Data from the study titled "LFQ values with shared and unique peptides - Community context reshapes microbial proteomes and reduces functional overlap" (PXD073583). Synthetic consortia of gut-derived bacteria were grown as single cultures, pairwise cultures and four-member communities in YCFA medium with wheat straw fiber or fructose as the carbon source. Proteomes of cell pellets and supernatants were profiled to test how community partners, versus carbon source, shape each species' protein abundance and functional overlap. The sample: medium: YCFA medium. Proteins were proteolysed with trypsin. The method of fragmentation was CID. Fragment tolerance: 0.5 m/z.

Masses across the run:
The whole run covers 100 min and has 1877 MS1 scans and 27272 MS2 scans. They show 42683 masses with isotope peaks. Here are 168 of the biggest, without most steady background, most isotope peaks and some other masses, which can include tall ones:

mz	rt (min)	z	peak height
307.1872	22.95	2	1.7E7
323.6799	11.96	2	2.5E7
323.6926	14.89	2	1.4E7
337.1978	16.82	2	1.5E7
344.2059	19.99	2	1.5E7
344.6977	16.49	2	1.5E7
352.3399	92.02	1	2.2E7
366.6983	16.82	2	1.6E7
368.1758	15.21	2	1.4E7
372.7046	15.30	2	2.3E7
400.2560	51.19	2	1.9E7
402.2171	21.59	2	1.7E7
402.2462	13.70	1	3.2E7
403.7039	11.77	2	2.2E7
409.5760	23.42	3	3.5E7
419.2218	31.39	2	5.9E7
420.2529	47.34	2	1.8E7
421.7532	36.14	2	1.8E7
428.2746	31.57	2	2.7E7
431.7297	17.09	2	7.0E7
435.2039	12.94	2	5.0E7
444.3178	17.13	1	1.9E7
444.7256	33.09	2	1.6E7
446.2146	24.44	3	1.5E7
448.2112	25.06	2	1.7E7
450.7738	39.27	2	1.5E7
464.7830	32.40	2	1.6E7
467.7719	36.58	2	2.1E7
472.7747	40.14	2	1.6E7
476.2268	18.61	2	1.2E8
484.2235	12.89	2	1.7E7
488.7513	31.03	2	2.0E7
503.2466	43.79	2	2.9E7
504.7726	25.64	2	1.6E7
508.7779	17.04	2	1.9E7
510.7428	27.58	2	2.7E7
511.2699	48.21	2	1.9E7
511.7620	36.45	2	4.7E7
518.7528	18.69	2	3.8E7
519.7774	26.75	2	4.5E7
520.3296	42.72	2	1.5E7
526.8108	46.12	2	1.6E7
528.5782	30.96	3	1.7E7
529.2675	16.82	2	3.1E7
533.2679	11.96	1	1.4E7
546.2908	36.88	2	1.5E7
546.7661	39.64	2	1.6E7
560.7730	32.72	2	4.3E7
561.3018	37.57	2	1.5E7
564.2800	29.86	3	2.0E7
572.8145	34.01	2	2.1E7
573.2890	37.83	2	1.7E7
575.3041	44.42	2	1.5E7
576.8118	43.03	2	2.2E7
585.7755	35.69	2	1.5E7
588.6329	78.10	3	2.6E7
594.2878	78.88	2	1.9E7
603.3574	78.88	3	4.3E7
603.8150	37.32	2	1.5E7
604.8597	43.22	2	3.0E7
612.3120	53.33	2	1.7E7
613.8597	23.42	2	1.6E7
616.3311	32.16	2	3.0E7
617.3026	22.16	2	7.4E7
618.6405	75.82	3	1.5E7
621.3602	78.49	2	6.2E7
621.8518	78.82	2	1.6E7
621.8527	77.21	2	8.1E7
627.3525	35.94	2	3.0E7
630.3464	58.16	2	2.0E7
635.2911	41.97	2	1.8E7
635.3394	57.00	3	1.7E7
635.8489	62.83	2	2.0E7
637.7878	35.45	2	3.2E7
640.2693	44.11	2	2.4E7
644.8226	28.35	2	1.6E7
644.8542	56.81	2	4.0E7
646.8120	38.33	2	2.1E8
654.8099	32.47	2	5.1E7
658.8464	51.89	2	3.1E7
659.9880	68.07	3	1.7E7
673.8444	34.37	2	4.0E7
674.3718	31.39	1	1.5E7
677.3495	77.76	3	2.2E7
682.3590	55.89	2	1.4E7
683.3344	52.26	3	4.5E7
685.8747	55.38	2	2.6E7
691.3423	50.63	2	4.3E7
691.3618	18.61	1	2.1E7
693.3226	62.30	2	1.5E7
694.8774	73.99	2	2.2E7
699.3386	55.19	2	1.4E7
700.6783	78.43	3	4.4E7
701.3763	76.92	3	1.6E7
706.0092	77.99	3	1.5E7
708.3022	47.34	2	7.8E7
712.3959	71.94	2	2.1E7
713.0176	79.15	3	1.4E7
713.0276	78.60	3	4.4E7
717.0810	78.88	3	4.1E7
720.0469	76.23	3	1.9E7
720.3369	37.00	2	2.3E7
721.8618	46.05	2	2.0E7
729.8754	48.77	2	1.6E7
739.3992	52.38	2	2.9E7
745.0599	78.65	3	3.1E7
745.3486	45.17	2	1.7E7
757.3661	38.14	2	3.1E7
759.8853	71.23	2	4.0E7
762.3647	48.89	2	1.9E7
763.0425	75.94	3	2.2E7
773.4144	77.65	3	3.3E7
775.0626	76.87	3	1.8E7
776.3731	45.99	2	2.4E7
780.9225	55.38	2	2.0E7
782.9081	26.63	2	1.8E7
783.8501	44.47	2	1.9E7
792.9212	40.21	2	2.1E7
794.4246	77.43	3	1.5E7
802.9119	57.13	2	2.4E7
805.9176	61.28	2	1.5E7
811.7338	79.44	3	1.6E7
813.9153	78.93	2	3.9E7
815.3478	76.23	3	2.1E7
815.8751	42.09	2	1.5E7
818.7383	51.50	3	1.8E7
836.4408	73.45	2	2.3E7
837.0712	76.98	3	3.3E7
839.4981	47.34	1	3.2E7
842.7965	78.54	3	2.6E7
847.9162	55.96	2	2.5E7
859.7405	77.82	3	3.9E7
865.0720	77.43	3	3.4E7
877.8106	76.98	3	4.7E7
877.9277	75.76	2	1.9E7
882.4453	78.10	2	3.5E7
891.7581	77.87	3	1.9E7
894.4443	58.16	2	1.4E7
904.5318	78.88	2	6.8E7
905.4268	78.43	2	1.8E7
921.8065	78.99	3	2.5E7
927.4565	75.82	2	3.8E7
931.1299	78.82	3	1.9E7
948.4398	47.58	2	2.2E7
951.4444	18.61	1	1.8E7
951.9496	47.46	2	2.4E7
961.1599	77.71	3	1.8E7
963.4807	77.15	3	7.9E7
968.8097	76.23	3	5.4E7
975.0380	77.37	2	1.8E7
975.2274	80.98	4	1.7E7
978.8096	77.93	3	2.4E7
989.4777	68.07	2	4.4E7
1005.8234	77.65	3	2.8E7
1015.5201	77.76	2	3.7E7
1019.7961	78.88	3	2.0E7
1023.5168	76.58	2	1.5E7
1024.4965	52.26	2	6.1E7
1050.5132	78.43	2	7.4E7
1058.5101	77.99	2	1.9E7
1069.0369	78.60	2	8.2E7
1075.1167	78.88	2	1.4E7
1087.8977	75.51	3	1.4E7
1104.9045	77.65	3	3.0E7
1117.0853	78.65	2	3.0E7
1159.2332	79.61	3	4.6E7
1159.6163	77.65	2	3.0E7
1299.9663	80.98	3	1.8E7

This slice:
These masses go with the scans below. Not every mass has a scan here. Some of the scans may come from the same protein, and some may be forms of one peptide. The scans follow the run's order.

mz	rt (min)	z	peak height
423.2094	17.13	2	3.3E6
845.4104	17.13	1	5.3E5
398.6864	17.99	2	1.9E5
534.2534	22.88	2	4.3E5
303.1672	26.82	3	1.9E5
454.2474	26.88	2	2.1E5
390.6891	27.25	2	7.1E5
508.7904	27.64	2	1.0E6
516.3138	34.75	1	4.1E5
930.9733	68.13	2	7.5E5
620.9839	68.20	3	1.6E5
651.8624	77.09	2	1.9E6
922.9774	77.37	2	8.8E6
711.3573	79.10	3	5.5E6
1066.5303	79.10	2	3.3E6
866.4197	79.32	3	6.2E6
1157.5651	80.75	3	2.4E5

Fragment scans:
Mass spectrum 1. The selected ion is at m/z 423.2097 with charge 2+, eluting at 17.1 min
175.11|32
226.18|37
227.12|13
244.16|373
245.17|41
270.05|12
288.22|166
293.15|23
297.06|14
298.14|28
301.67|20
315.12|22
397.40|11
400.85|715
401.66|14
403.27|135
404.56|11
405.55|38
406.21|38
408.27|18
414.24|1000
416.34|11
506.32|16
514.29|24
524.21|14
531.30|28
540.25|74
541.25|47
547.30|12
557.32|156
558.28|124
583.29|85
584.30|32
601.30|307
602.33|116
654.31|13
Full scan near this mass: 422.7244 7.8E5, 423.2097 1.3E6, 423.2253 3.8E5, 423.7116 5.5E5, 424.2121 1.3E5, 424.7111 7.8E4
Fragment annotation: {"precursor-H2O^2": 414.24, "b2": 244.16, "y2": 288.22, "y3": 403.27, "y5": 602.33, "b5-H2O": 540.25, "b2-H2O": 226.18, "y1": 175.11, "b3-NH3": 298.14, "y4": 531.30, "y4-NH3": 514.29, "b3": 315.12, "y5^2": 301.67}
Proposed peptide: QDAQDLR
Certainty: 99%
From: Pyruvate kinase (SAMN02745229_03024, A0A1M6ASV9, Butyrivibrio fibrisolvens)

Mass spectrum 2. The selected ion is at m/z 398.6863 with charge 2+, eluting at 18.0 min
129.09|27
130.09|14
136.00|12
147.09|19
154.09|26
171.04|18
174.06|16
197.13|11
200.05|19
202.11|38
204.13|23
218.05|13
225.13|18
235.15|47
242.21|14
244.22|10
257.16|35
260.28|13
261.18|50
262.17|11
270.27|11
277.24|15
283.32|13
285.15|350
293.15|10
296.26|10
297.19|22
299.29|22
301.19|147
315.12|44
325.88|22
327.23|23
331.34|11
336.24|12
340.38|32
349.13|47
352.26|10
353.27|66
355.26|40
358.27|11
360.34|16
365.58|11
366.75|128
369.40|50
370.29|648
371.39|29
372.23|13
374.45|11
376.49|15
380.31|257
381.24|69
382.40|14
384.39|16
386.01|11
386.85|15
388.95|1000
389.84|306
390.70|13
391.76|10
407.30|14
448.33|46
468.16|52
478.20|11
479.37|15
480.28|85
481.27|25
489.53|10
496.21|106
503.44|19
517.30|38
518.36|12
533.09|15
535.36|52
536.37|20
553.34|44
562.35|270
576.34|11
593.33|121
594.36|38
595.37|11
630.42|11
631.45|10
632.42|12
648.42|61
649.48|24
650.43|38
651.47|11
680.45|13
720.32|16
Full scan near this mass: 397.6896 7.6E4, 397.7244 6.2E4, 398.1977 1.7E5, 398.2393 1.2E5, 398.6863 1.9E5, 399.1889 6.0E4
Fragment annotation: {"y5": 562.35, "y3": 301.19, "b5": 593.33, "b4": 496.21, "b3": 349.13, "b2": 235.15, "y4": 448.33, "y6^2": 355.26, "b5 13C": 594.36, "b6": 650.43, "y1-H2O": 129.09, "y2": 204.13, "b6 13C": 651.47}
Proposed peptide: SM(ox)NFPGK
Certainty: 99%
From: Pyruvate kinase (SAMN02745229_03024, A0A1M6ASV9, Butyrivibrio fibrisolvens)

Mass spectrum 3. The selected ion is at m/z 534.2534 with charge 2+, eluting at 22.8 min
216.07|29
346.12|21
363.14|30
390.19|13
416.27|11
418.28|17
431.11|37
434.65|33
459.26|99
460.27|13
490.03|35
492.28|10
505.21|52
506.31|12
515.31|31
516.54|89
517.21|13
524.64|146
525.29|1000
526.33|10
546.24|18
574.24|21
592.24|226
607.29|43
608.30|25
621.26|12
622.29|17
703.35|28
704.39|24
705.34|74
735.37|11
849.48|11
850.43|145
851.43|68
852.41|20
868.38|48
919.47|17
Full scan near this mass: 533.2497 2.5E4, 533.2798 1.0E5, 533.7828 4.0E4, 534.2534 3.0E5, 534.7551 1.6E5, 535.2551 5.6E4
Fragment annotation: {"precursor-H2O^2": 525.29, "y5": 592.24, "y7-H2O": 850.43, "b4-NH3": 459.26, "y6": 705.34, "y4": 505.21, "y7": 868.38, "y7^2": 434.65, "b3": 363.14, "y5-H2O": 574.24, "b3-NH3": 346.12, "b4-NH3 13C": 460.27, "y3": 390.19, "y4 13C": 506.31}
Proposed peptide: QAYLSDQDK
Certainty: 99%
From: Pyruvate kinase (SAMN02745229_03024, A0A1M6ASV9, Butyrivibrio fibrisolvens)

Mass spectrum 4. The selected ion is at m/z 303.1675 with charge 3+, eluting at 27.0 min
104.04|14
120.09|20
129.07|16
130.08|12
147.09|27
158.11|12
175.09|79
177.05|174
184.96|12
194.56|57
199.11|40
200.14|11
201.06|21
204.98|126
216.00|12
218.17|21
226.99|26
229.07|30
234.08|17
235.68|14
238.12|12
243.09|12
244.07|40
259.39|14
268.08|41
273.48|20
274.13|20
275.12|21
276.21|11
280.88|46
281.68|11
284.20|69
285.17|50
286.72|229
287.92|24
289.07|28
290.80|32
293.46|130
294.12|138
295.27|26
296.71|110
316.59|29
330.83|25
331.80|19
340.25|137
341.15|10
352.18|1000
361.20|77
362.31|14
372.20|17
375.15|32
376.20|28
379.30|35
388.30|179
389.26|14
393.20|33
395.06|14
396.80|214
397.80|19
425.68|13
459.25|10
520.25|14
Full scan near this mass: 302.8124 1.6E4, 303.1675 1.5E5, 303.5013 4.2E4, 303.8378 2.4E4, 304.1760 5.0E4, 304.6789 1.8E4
Fragment annotation: {"y6^2": 352.18, "y3": 388.30, "a2": 177.05, "b2": 204.98, "y1": 147.09, "y2": 275.12, "imm. F": 120.09, "y3 13C": 389.26}
Proposed peptide: GFAEDLKK
Certainty: 98%
From: Pyruvate kinase (SAMN02745229_03024, A0A1M6ASV9, Butyrivibrio fibrisolvens)

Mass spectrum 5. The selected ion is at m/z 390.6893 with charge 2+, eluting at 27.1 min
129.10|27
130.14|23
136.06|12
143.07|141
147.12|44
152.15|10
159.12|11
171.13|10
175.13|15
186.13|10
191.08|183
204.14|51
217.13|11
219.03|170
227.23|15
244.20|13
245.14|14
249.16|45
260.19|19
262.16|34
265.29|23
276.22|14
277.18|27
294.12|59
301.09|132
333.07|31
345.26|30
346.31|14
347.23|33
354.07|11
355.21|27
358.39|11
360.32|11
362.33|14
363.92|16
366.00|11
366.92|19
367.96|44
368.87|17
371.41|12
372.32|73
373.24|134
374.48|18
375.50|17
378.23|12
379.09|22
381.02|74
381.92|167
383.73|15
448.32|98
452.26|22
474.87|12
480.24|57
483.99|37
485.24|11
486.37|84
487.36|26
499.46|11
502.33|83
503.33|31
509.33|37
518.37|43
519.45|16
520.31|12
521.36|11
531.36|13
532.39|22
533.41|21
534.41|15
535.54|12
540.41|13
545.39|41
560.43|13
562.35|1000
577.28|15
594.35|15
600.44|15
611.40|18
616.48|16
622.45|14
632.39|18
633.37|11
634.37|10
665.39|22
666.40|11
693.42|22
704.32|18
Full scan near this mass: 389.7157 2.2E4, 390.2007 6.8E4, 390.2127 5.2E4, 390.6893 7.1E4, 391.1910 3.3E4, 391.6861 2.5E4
Compared with scan 2, this peptide measures about 15.99 Da lighter. Recurring here: that scan's y2, y3, y4 and y5. Moved by the same mass, divided by the ion's charge: scan 2's b2 to 219.03, b3 to 333.07, b4 to 480.24, y6^2 to 347.23.
Fragment annotation: {"y5": 562.35, "a2": 191.08, "b2": 219.03, "precursor-H2O^2": 381.92, "y3": 301.09, "y4": 448.32, "b4": 480.24, "y2": 204.14, "y1": 147.12, "y6^2": 347.23, "b3": 333.07, "y1-H2O": 129.10, "y6": 693.42}
Proposed peptide: SMNFPGK
Certainty: 99%
From: Pyruvate kinase (SAMN02745229_03024, A0A1M6ASV9, Butyrivibrio fibrisolvens)

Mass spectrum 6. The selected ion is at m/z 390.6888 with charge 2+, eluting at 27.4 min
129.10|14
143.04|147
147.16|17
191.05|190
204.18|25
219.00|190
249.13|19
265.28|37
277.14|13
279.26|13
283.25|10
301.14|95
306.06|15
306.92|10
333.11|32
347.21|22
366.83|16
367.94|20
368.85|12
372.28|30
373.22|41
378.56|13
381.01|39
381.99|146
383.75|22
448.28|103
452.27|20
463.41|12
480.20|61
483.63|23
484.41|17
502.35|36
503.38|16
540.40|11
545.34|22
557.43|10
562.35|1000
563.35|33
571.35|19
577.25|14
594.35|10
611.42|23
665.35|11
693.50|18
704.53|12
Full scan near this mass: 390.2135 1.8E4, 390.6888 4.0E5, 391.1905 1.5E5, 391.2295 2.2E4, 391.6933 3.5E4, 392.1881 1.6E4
Same precursor as scan 5 and at about the same time. Recurring here: that scan's b2, b3, b4, y2, y3, y4, y5 and y6^2.
Fragment annotation: {"y5": 562.35, "b2": 219.00, "a2": 191.05, "precursor-H2O^2": 381.99, "y4": 448.28, "y3": 301.14, "b4": 480.20, "y5 13C": 563.35, "b3": 333.11, "y2": 204.18, "y5-NH3": 545.34, "y6^2": 347.21}
Proposed peptide: SMNFPGK
Certainty: 99%
From: Pyruvate kinase (SAMN02745229_03024, A0A1M6ASV9, Butyrivibrio fibrisolvens)

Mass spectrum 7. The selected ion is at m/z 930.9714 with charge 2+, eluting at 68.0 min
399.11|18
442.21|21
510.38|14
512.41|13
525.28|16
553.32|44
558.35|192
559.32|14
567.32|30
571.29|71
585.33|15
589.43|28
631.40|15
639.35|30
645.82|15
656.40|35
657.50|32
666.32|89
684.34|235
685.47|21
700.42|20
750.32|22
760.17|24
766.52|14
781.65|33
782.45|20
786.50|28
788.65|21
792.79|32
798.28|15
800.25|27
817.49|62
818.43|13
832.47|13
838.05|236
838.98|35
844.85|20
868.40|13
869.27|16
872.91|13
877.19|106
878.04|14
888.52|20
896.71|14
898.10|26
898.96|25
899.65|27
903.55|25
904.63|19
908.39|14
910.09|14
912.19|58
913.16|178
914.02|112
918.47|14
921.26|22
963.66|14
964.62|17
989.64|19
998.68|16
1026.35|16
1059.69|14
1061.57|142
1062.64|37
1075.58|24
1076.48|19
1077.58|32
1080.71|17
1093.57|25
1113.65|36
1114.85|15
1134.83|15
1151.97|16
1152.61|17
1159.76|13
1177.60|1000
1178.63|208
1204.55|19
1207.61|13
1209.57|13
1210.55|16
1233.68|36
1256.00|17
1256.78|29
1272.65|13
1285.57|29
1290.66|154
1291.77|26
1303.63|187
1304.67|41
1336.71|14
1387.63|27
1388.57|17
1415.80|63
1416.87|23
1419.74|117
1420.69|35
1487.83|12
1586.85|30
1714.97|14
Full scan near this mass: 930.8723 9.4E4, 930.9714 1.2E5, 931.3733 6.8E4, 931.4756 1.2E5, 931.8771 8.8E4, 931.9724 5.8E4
Fragment annotation: {"y10": 1177.60, "b7": 684.34, "y10 13C": 1178.63, "y5": 558.35, "b12": 1303.63, "y11": 1290.66, "y12": 1419.74, "b7-H2O": 666.32, "b6": 571.29, "b6-H2O": 553.32, "b12 13C": 1304.67, "y12 13C": 1420.69, "a7": 656.40, "y6-H2O": 639.35, "b15": 1586.85, "b12-H2O": 1285.57, "y7": 786.50, "y10^2": 589.43, "y11 13C": 1291.77, "b10": 1075.58, "b7 13C": 685.47, "y14^2": 788.65, "b5": 442.21, "b10 13C": 1076.48, "y5 13C": 559.32}
Proposed peptide: GDLGVEIPFM(ox)EVPSVQK
Certainty: 99%
From: Pyruvate kinase (SAMN02745229_03024, A0A1M6ASV9, Butyrivibrio fibrisolvens)

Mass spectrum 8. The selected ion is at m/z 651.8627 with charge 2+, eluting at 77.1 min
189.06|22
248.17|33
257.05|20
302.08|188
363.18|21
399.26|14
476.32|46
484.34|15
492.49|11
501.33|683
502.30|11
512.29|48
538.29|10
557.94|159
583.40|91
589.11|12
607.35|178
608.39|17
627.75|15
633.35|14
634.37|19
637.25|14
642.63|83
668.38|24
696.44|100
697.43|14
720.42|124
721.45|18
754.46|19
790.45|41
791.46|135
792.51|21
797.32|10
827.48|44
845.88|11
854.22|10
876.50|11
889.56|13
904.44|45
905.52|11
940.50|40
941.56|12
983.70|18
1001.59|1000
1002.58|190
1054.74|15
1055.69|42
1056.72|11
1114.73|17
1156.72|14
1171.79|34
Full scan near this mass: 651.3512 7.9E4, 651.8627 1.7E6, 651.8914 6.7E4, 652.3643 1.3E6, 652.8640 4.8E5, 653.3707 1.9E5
Fragment annotation: {"y9": 1001.59, "y9^2": 501.33, "y9 13C": 1002.58, "b3": 302.08, "y5": 607.35, "y10^2": 557.94, "y7": 791.46, "y6": 720.42, "b7": 696.44, "b6": 583.40, "precursor-H2O^2": 642.63, "b5": 512.29, "y4": 476.32, "y8": 904.44, "b8": 827.48, "b10": 1055.69, "b9": 940.50, "y11": 1171.79, "y2": 248.17, "a7": 668.38, "b2": 189.06, "y7 13C": 792.51, "y3": 363.18, "y6 13C": 721.45, "y5 13C": 608.39, "b7 13C": 697.43, "b9 13C": 941.56, "b10 13C": 1056.72, "y8 13C": 905.52}
Proposed peptide: MGLPIAIMLDTK
Certainty: 99%
From: Pyruvate kinase (SAMN02745229_03024, A0A1M6ASV9, Butyrivibrio fibrisolvens)

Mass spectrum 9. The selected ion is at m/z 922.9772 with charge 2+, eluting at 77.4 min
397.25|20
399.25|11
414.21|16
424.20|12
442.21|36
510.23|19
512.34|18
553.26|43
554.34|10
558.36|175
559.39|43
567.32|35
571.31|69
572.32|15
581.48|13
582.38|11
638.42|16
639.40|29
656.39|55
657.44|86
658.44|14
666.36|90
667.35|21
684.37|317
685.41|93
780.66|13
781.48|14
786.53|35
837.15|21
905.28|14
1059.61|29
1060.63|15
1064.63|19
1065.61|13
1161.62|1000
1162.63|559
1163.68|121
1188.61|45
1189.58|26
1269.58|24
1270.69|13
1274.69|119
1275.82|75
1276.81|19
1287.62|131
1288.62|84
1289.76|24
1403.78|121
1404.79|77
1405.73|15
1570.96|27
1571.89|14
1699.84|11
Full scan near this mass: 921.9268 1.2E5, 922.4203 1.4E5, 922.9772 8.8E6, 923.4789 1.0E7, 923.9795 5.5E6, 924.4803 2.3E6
Compared with scan 7, this peptide measures about 15.99 Da lighter. The peaks in common include scan 7's b5, b6, b7, y5 and y7. Shifted by that mass: that scan's b10 to 1059.61, b12 to 1287.62, b15 to 1570.96, y10 to 1161.62, y11 to 1274.69.
Fragment annotation: {"y10": 1161.62, "y10 13C": 1162.63, "b7": 684.37, "y5": 558.36, "b12": 1287.62, "y12": 1403.78, "y11": 1274.69, "b7 13C": 685.41, "b7-H2O": 666.36, "y6": 657.44, "b12 13C": 1288.62, "y12 13C": 1404.79, "y11 13C": 1275.82, "b6": 571.31, "a7": 656.39, "b11": 1188.61, "y5 13C": 559.39, "b6-H2O": 553.26, "b5": 442.21, "y7": 786.53, "b10": 1059.61, "y6-H2O": 639.40, "b15": 1570.96, "b11 13C": 1189.58, "b12-H2O": 1269.58, "y15^2": 837.15, "b6 13C": 572.32, "b10 13C": 1060.63, "b15 13C": 1571.89, "b8": 781.48, "y6 13C": 658.44, "b6-H2O 13C": 554.34}
Proposed peptide: GDLGVEIPFMEVPSVQK
Certainty: 99%
From: Pyruvate kinase (SAMN02745229_03024, A0A1M6ASV9, Butyrivibrio fibrisolvens)

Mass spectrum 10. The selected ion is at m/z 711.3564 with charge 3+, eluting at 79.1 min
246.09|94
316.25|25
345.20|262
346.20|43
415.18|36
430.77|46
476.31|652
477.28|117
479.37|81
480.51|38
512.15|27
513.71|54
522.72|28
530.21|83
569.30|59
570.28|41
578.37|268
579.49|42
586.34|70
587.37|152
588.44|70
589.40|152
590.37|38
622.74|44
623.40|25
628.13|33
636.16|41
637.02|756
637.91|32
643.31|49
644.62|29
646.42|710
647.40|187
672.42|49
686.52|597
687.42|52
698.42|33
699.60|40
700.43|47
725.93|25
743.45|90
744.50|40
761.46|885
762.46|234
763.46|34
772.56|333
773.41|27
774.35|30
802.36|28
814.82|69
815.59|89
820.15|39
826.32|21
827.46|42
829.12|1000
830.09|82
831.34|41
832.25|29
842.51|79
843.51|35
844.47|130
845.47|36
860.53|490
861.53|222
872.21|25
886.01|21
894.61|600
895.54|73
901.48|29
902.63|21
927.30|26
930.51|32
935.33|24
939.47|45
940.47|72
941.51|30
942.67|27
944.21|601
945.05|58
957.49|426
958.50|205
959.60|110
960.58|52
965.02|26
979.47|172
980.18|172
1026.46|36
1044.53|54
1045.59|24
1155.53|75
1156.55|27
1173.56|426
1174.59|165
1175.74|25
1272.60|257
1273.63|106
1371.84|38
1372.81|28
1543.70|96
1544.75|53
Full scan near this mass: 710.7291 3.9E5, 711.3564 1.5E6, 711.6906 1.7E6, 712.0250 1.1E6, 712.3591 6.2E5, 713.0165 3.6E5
Fragment annotation: {"b16^2": 829.12, "y7": 761.46, "b12^2": 637.02, "y6": 646.42, "y4": 476.31, "b18^2": 944.21, "b17^2": 894.61, "b13^2": 686.52, "y8": 860.53, "b9": 957.49, "b11": 1173.56, "b15^2": 772.56, "b11-H2O^2": 578.37, "y3": 345.20, "b12": 1272.60, "y7 13C": 762.46, "y8 13C": 861.53, "b9 13C": 958.50, "y6 13C": 647.40, "b19^2": 979.47, "b11 13C": 1174.59, "y5": 589.40, "b11^2": 587.37, "b8": 844.47, "y4 13C": 477.28, "y9": 959.60, "b12 13C": 1273.63, "b15": 1543.70, "y2": 246.09, "y7-H2O": 743.45, "b9^2": 479.37, "y8-H2O": 842.51, "b11-H2O": 1155.53, "b9-NH3": 940.47, "b6": 586.34, "b6-NH3": 569.30, "b10": 1044.53, "b15 13C": 1544.75, "y9 13C": 960.58, "y8^2": 430.77, "b9-H2O": 939.47, "b8-NH3": 827.46, "b13": 1371.84, "y5 13C": 590.37, "b8 13C": 845.47, "b7-NH3": 698.42, "b13 13C": 1372.81, "b10 13C": 1045.59}
Proposed peptide: SGVDNIEEISEVVDGIMVAR
Certainty: 99%
From: Pyruvate kinase (SAMN02745229_03024, A0A1M6ASV9, Butyrivibrio fibrisolvens)

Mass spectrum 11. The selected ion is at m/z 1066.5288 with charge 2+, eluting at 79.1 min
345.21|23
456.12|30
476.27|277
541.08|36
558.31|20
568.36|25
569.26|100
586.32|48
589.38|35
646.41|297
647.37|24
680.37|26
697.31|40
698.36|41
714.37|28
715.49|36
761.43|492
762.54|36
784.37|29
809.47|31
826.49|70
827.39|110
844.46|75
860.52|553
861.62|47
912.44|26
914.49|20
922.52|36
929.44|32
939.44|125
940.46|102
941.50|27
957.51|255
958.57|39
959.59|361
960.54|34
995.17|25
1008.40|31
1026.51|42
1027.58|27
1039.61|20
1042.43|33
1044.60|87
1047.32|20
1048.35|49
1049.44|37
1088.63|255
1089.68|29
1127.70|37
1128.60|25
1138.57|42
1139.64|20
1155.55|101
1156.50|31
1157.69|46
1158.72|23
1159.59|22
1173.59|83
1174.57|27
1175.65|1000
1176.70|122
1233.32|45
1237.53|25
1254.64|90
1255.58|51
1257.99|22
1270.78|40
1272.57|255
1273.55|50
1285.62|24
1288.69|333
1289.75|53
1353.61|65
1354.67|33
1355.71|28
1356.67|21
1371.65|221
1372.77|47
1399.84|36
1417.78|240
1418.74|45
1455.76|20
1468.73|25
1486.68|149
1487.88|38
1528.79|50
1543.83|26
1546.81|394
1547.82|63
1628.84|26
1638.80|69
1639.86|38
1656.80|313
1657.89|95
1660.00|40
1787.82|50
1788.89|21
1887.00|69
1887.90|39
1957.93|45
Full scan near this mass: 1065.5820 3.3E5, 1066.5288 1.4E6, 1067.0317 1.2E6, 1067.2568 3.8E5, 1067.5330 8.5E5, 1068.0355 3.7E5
The same neutral mass as scan 10, in a different charge state and at about the same time. Shared peaks include that scan's b15, y3, y4, y5, y6, y7, y8 and y9.
Fragment annotation: {"y11": 1175.65, "y8": 860.52, "y7": 761.43, "y14": 1546.81, "y9": 959.59, "y12": 1288.69, "b16": 1656.80, "y6": 646.41, "y4": 476.27, "b12": 1272.57, "y10": 1088.63, "b9": 957.51, "y13": 1417.78, "b13": 1371.65, "b14": 1486.68, "b9-H2O": 939.44, "y11 13C": 1176.70, "b8-NH3": 827.39, "b11-H2O": 1155.55, "b6-NH3": 569.26, "b16 13C": 1657.89, "b12-H2O": 1254.64, "b10": 1044.60, "b11": 1173.59, "b8": 844.46, "b8-H2O": 826.49, "b18": 1887.00, "b16-H2O": 1638.80, "b13-H2O": 1353.61, "y14 13C": 1547.82, "y12 13C": 1289.75, "y14-H2O": 1528.79, "b17": 1787.82, "b12 13C": 1273.55, "b6": 586.32, "b13 13C": 1372.77, "y8 13C": 861.62, "y11-H2O": 1157.69, "y13 13C": 1418.74, "b19": 1957.93, "b10-H2O": 1026.51, "b7-NH3": 698.36, "b7-H2O": 697.31, "y15": 1660.00, "y12-H2O": 1270.78, "b18 13C": 1887.90, "b9 13C": 958.57, "b14 13C": 1487.88, "b7": 715.49, "y13-H2O": 1399.84, "y7 13C": 762.54, "y5": 589.38, "y9 13C": 960.54, "a9": 929.44, "b5-NH3": 456.12, "y10 13C": 1089.68, "b11 13C": 1174.57, "b15": 1543.83, "a16": 1628.84, "b14-H2O": 1468.73, "b6-H2O": 568.36, "y6 13C": 647.37, "y11-H2O 13C": 1158.72, "y3": 345.21, "b17 13C": 1788.89, "a6": 558.31}
Proposed peptide: SGVDNIEEISEVVDGIMVAR
Certainty: 99%
From: Pyruvate kinase (SAMN02745229_03024, A0A1M6ASV9, Butyrivibrio fibrisolvens)

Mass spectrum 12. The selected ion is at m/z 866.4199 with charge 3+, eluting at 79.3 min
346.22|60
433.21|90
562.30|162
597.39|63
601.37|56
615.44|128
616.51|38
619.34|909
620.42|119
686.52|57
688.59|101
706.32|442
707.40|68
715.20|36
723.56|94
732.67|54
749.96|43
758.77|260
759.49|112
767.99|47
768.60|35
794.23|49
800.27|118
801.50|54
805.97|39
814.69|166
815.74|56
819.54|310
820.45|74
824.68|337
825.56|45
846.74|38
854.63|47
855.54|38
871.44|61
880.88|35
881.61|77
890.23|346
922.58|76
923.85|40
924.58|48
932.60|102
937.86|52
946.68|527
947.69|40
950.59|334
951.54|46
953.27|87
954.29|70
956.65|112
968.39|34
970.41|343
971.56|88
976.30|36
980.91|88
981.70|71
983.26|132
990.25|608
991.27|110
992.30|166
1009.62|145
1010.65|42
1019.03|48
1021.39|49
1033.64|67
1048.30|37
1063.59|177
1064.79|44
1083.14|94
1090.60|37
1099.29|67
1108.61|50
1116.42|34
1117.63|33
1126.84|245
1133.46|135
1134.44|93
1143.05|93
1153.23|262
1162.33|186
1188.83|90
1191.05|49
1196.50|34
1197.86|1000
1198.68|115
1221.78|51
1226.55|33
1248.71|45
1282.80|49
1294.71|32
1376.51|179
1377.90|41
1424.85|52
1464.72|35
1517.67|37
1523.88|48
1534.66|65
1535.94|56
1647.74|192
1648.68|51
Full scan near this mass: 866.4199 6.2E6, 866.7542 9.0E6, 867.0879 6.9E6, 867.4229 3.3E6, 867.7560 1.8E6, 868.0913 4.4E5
Fragment annotation: {"b25^2": 1197.86, "y7": 619.34, "b20^2": 990.25, "b19^2": 946.68, "y8": 706.32, "b18^2": 890.23, "b10": 970.41, "b17^2": 824.68, "y10": 950.59, "y9": 819.54, "b24-H2O^2": 1153.23, "b16-H2O^2": 758.77, "b23^2": 1126.84, "b17": 1647.74, "b24^2": 1162.33, "b14": 1376.51, "y11": 1063.59, "y21^2": 992.30, "y17^2": 814.69, "y6": 562.30, "b21-H2O^2": 1009.62, "b11": 1133.46, "y21-H2O^2": 983.26, "b6": 615.44, "y7 13C": 620.42, "b8": 800.27, "y20^2": 956.65, "y10-H2O": 932.60, "b15-H2O^2": 723.56, "b22^2": 1083.14, "b25-H2O^2": 1188.83, "y5": 433.21, "b10 13C": 971.56, "b20-H2O^2": 980.91, "y9 13C": 820.45, "y8 13C": 707.40, "y23^2": 1099.29, "b16": 1534.66, "b6-H2O": 597.39, "b9": 871.44, "y4": 346.22, "b7": 686.52, "y7-H2O": 601.37, "b17 13C": 1648.68, "y13": 1221.78, "b16^2": 767.99, "y10 13C": 951.54, "b12": 1248.71, "y11 13C": 1064.79, "b6 13C": 616.51, "y16": 1464.72}
Proposed peptide: AEISDVANAVYDGASAIMLSGESAAGK
Certainty: 99%
From: Pyruvate kinase (SAMN02745229_03024, A0A1M6ASV9, Butyrivibrio fibrisolvens)

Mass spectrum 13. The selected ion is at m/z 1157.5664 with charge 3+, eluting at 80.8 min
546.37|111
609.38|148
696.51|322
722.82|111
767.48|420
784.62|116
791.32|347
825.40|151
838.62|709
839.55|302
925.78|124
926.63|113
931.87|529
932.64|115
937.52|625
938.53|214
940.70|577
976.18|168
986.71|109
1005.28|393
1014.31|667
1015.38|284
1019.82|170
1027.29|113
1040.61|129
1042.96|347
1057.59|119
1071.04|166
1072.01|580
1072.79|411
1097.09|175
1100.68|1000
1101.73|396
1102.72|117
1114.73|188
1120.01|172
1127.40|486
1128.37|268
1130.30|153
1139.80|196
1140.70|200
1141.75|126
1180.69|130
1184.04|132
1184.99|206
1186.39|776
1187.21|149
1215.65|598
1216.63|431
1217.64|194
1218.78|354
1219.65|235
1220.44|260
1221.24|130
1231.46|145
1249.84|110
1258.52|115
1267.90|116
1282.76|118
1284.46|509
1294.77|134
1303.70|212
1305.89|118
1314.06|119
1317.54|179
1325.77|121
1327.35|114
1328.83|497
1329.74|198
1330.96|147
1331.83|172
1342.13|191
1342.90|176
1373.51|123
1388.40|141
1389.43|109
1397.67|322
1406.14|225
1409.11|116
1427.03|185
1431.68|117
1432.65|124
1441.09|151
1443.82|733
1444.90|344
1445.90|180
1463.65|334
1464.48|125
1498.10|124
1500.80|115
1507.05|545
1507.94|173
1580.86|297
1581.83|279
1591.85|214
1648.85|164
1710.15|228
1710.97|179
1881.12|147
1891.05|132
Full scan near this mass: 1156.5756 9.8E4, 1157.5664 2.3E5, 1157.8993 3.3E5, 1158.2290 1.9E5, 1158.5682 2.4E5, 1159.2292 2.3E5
Fragment annotation: {"y10": 1100.68, "b21^2": 1186.39, "y13": 1443.82, "y8": 838.62, "y18^2": 1014.31, "y9": 937.52, "y11": 1215.65, "b19^2": 1072.01, "y17^2": 940.70, "y27^2": 1507.05, "y23^2": 1284.46, "y12": 1328.83, "y20^2": 1127.40, "y11 13C": 1216.63, "y7": 767.48, "y10 13C": 1101.73, "y27^3 or y18-H2O^2": 1005.28, "b21^3 or y14^2": 791.32, "y28^3": 1042.96, "y13 13C": 1444.90, "y26^2": 1463.65, "y6": 696.51, "y8 13C": 839.55, "y14": 1580.86, "y14 13C": 1581.83, "y22^2": 1220.44, "y25^2": 1406.14, "y9 13C": 938.53, "b14": 1591.85, "a12": 1303.70, "y21^2": 1184.99, "y12 13C": 1329.74, "b23^2": 1317.54, "b12": 1331.83, "y26^3": 976.18, "b15 or b30^2": 1648.85, "y5": 609.38, "b25^2": 1388.40, "b17": 1891.05, "b26^2": 1431.68, "b22^2": 1267.90, "b5": 546.37}
Proposed peptide: (pyro)-QAYLSDQDKADLLFGIEHDIDYVAASFVSTR
Certainty: 99%
From: Pyruvate kinase (SAMN02745229_03024, A0A1M6ASV9, Butyrivibrio fibrisolvens)

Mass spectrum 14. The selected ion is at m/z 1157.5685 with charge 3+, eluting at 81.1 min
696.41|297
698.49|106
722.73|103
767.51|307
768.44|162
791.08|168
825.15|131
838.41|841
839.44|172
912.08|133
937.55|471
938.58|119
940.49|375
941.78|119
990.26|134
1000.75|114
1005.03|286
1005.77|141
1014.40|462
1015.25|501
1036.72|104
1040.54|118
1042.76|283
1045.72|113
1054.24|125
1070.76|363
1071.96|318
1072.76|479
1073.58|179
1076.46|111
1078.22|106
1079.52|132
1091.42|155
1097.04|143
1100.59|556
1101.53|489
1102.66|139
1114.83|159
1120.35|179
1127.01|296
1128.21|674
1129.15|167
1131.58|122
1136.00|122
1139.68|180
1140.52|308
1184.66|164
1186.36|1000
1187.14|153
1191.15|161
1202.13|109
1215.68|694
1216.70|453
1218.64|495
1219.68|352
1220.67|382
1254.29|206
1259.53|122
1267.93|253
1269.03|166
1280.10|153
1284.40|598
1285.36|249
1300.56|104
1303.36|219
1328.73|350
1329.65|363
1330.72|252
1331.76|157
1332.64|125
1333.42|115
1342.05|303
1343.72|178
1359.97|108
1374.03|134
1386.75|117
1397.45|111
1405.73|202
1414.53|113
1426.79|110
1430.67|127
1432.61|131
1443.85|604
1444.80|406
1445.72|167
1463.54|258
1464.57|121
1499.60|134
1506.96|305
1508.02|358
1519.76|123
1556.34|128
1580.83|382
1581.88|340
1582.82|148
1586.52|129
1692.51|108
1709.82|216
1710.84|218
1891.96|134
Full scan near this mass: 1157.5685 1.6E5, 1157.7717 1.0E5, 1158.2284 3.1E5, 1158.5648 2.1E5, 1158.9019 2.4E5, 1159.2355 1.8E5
Same precursor as scan 13 and at about the same time. Shared peaks include scan 13's y13, y14, y17^2, y21^2, y23^2, y25^2, y26^2 and y27^2.
Fragment annotation: {"b21^2": 1186.36, "y8": 838.41, "y11": 1215.68, "y13": 1443.85, "y23^2": 1284.40, "y10": 1100.59, "b11": 1218.64, "y10 13C": 1101.53, "y9": 937.55, "y18^2 or b18^2": 1014.40, "y11 13C": 1216.70, "y14": 1580.83, "y17^2": 940.49, "y12 13C": 1329.65, "y19^2": 1070.76, "b11 13C": 1219.68, "y12": 1328.73, "y14 13C": 1581.88, "y7": 767.51, "y27^2": 1506.96, "y24^2": 1342.05, "y6": 696.41, "y26^2": 1463.54, "b22^2": 1267.93, "y15 13C": 1710.84, "y15": 1709.82, "y25^2": 1405.73, "b24-H2O^2": 1343.72, "y8 13C": 839.44, "y14^2 or b21^3": 791.08, "y21^2": 1184.66, "y7 13C": 768.44, "y16^2": 912.08, "b15^2": 825.15, "y9 13C": 938.58, "b13-H2O or y13-NH3": 1426.79}
Proposed peptide: (pyro)-QAYLSDQDKADLLFGIEHDIDYVAASFVSTR
Certainty: 99%
From: Pyruvate kinase (SAMN02745229_03024, A0A1M6ASV9, Butyrivibrio fibrisolvens)

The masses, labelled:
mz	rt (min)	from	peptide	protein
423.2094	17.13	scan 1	QDAQDLR	Pyruvate kinase (A0A1M6ASV9)
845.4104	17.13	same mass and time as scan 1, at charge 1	QDAQDLR	Pyruvate kinase (A0A1M6ASV9)
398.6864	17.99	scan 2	SM(ox)NFPGK	Pyruvate kinase (A0A1M6ASV9)
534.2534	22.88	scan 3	QAYLSDQDK	Pyruvate kinase (A0A1M6ASV9)
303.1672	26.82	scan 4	GFAEDLKK	Pyruvate kinase (A0A1M6ASV9)
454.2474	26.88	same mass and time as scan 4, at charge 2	GFAEDLKK	Pyruvate kinase (A0A1M6ASV9)
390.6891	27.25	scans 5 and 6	SMNFPGK	Pyruvate kinase (A0A1M6ASV9)
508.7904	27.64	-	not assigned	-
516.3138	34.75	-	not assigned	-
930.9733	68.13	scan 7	GDLGVEIPFM(ox)EVPSVQK	Pyruvate kinase (A0A1M6ASV9)
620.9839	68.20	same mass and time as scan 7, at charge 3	GDLGVEIPFM(ox)EVPSVQK	Pyruvate kinase (A0A1M6ASV9)
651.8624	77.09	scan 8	MGLPIAIMLDTK	Pyruvate kinase (A0A1M6ASV9)
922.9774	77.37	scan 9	GDLGVEIPFMEVPSVQK	Pyruvate kinase (A0A1M6ASV9)
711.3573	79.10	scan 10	SGVDNIEEISEVVDGIMVAR	Pyruvate kinase (A0A1M6ASV9)
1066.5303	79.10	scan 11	SGVDNIEEISEVVDGIMVAR	Pyruvate kinase (A0A1M6ASV9)
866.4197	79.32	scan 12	AEISDVANAVYDGASAIMLSGESAAGK	Pyruvate kinase (A0A1M6ASV9)
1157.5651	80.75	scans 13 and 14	(pyro)-QAYLSDQDKADLLFGIEHDIDYVAASFVSTR	Pyruvate kinase (A0A1M6ASV9)

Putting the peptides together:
- Scans 1, 2, 3, 4, 5, 6, 7, 8, 9, 10, 11, 12, 13 and 14: 9 peptides of Pyruvate kinase (SAMN02745229_03024, A0A1M6ASV9, Butyrivibrio fibrisolvens). These scans cover residues 57-68, 110-117, 155-161, 165-202, 223-259 and 291-317 of its 475 residues.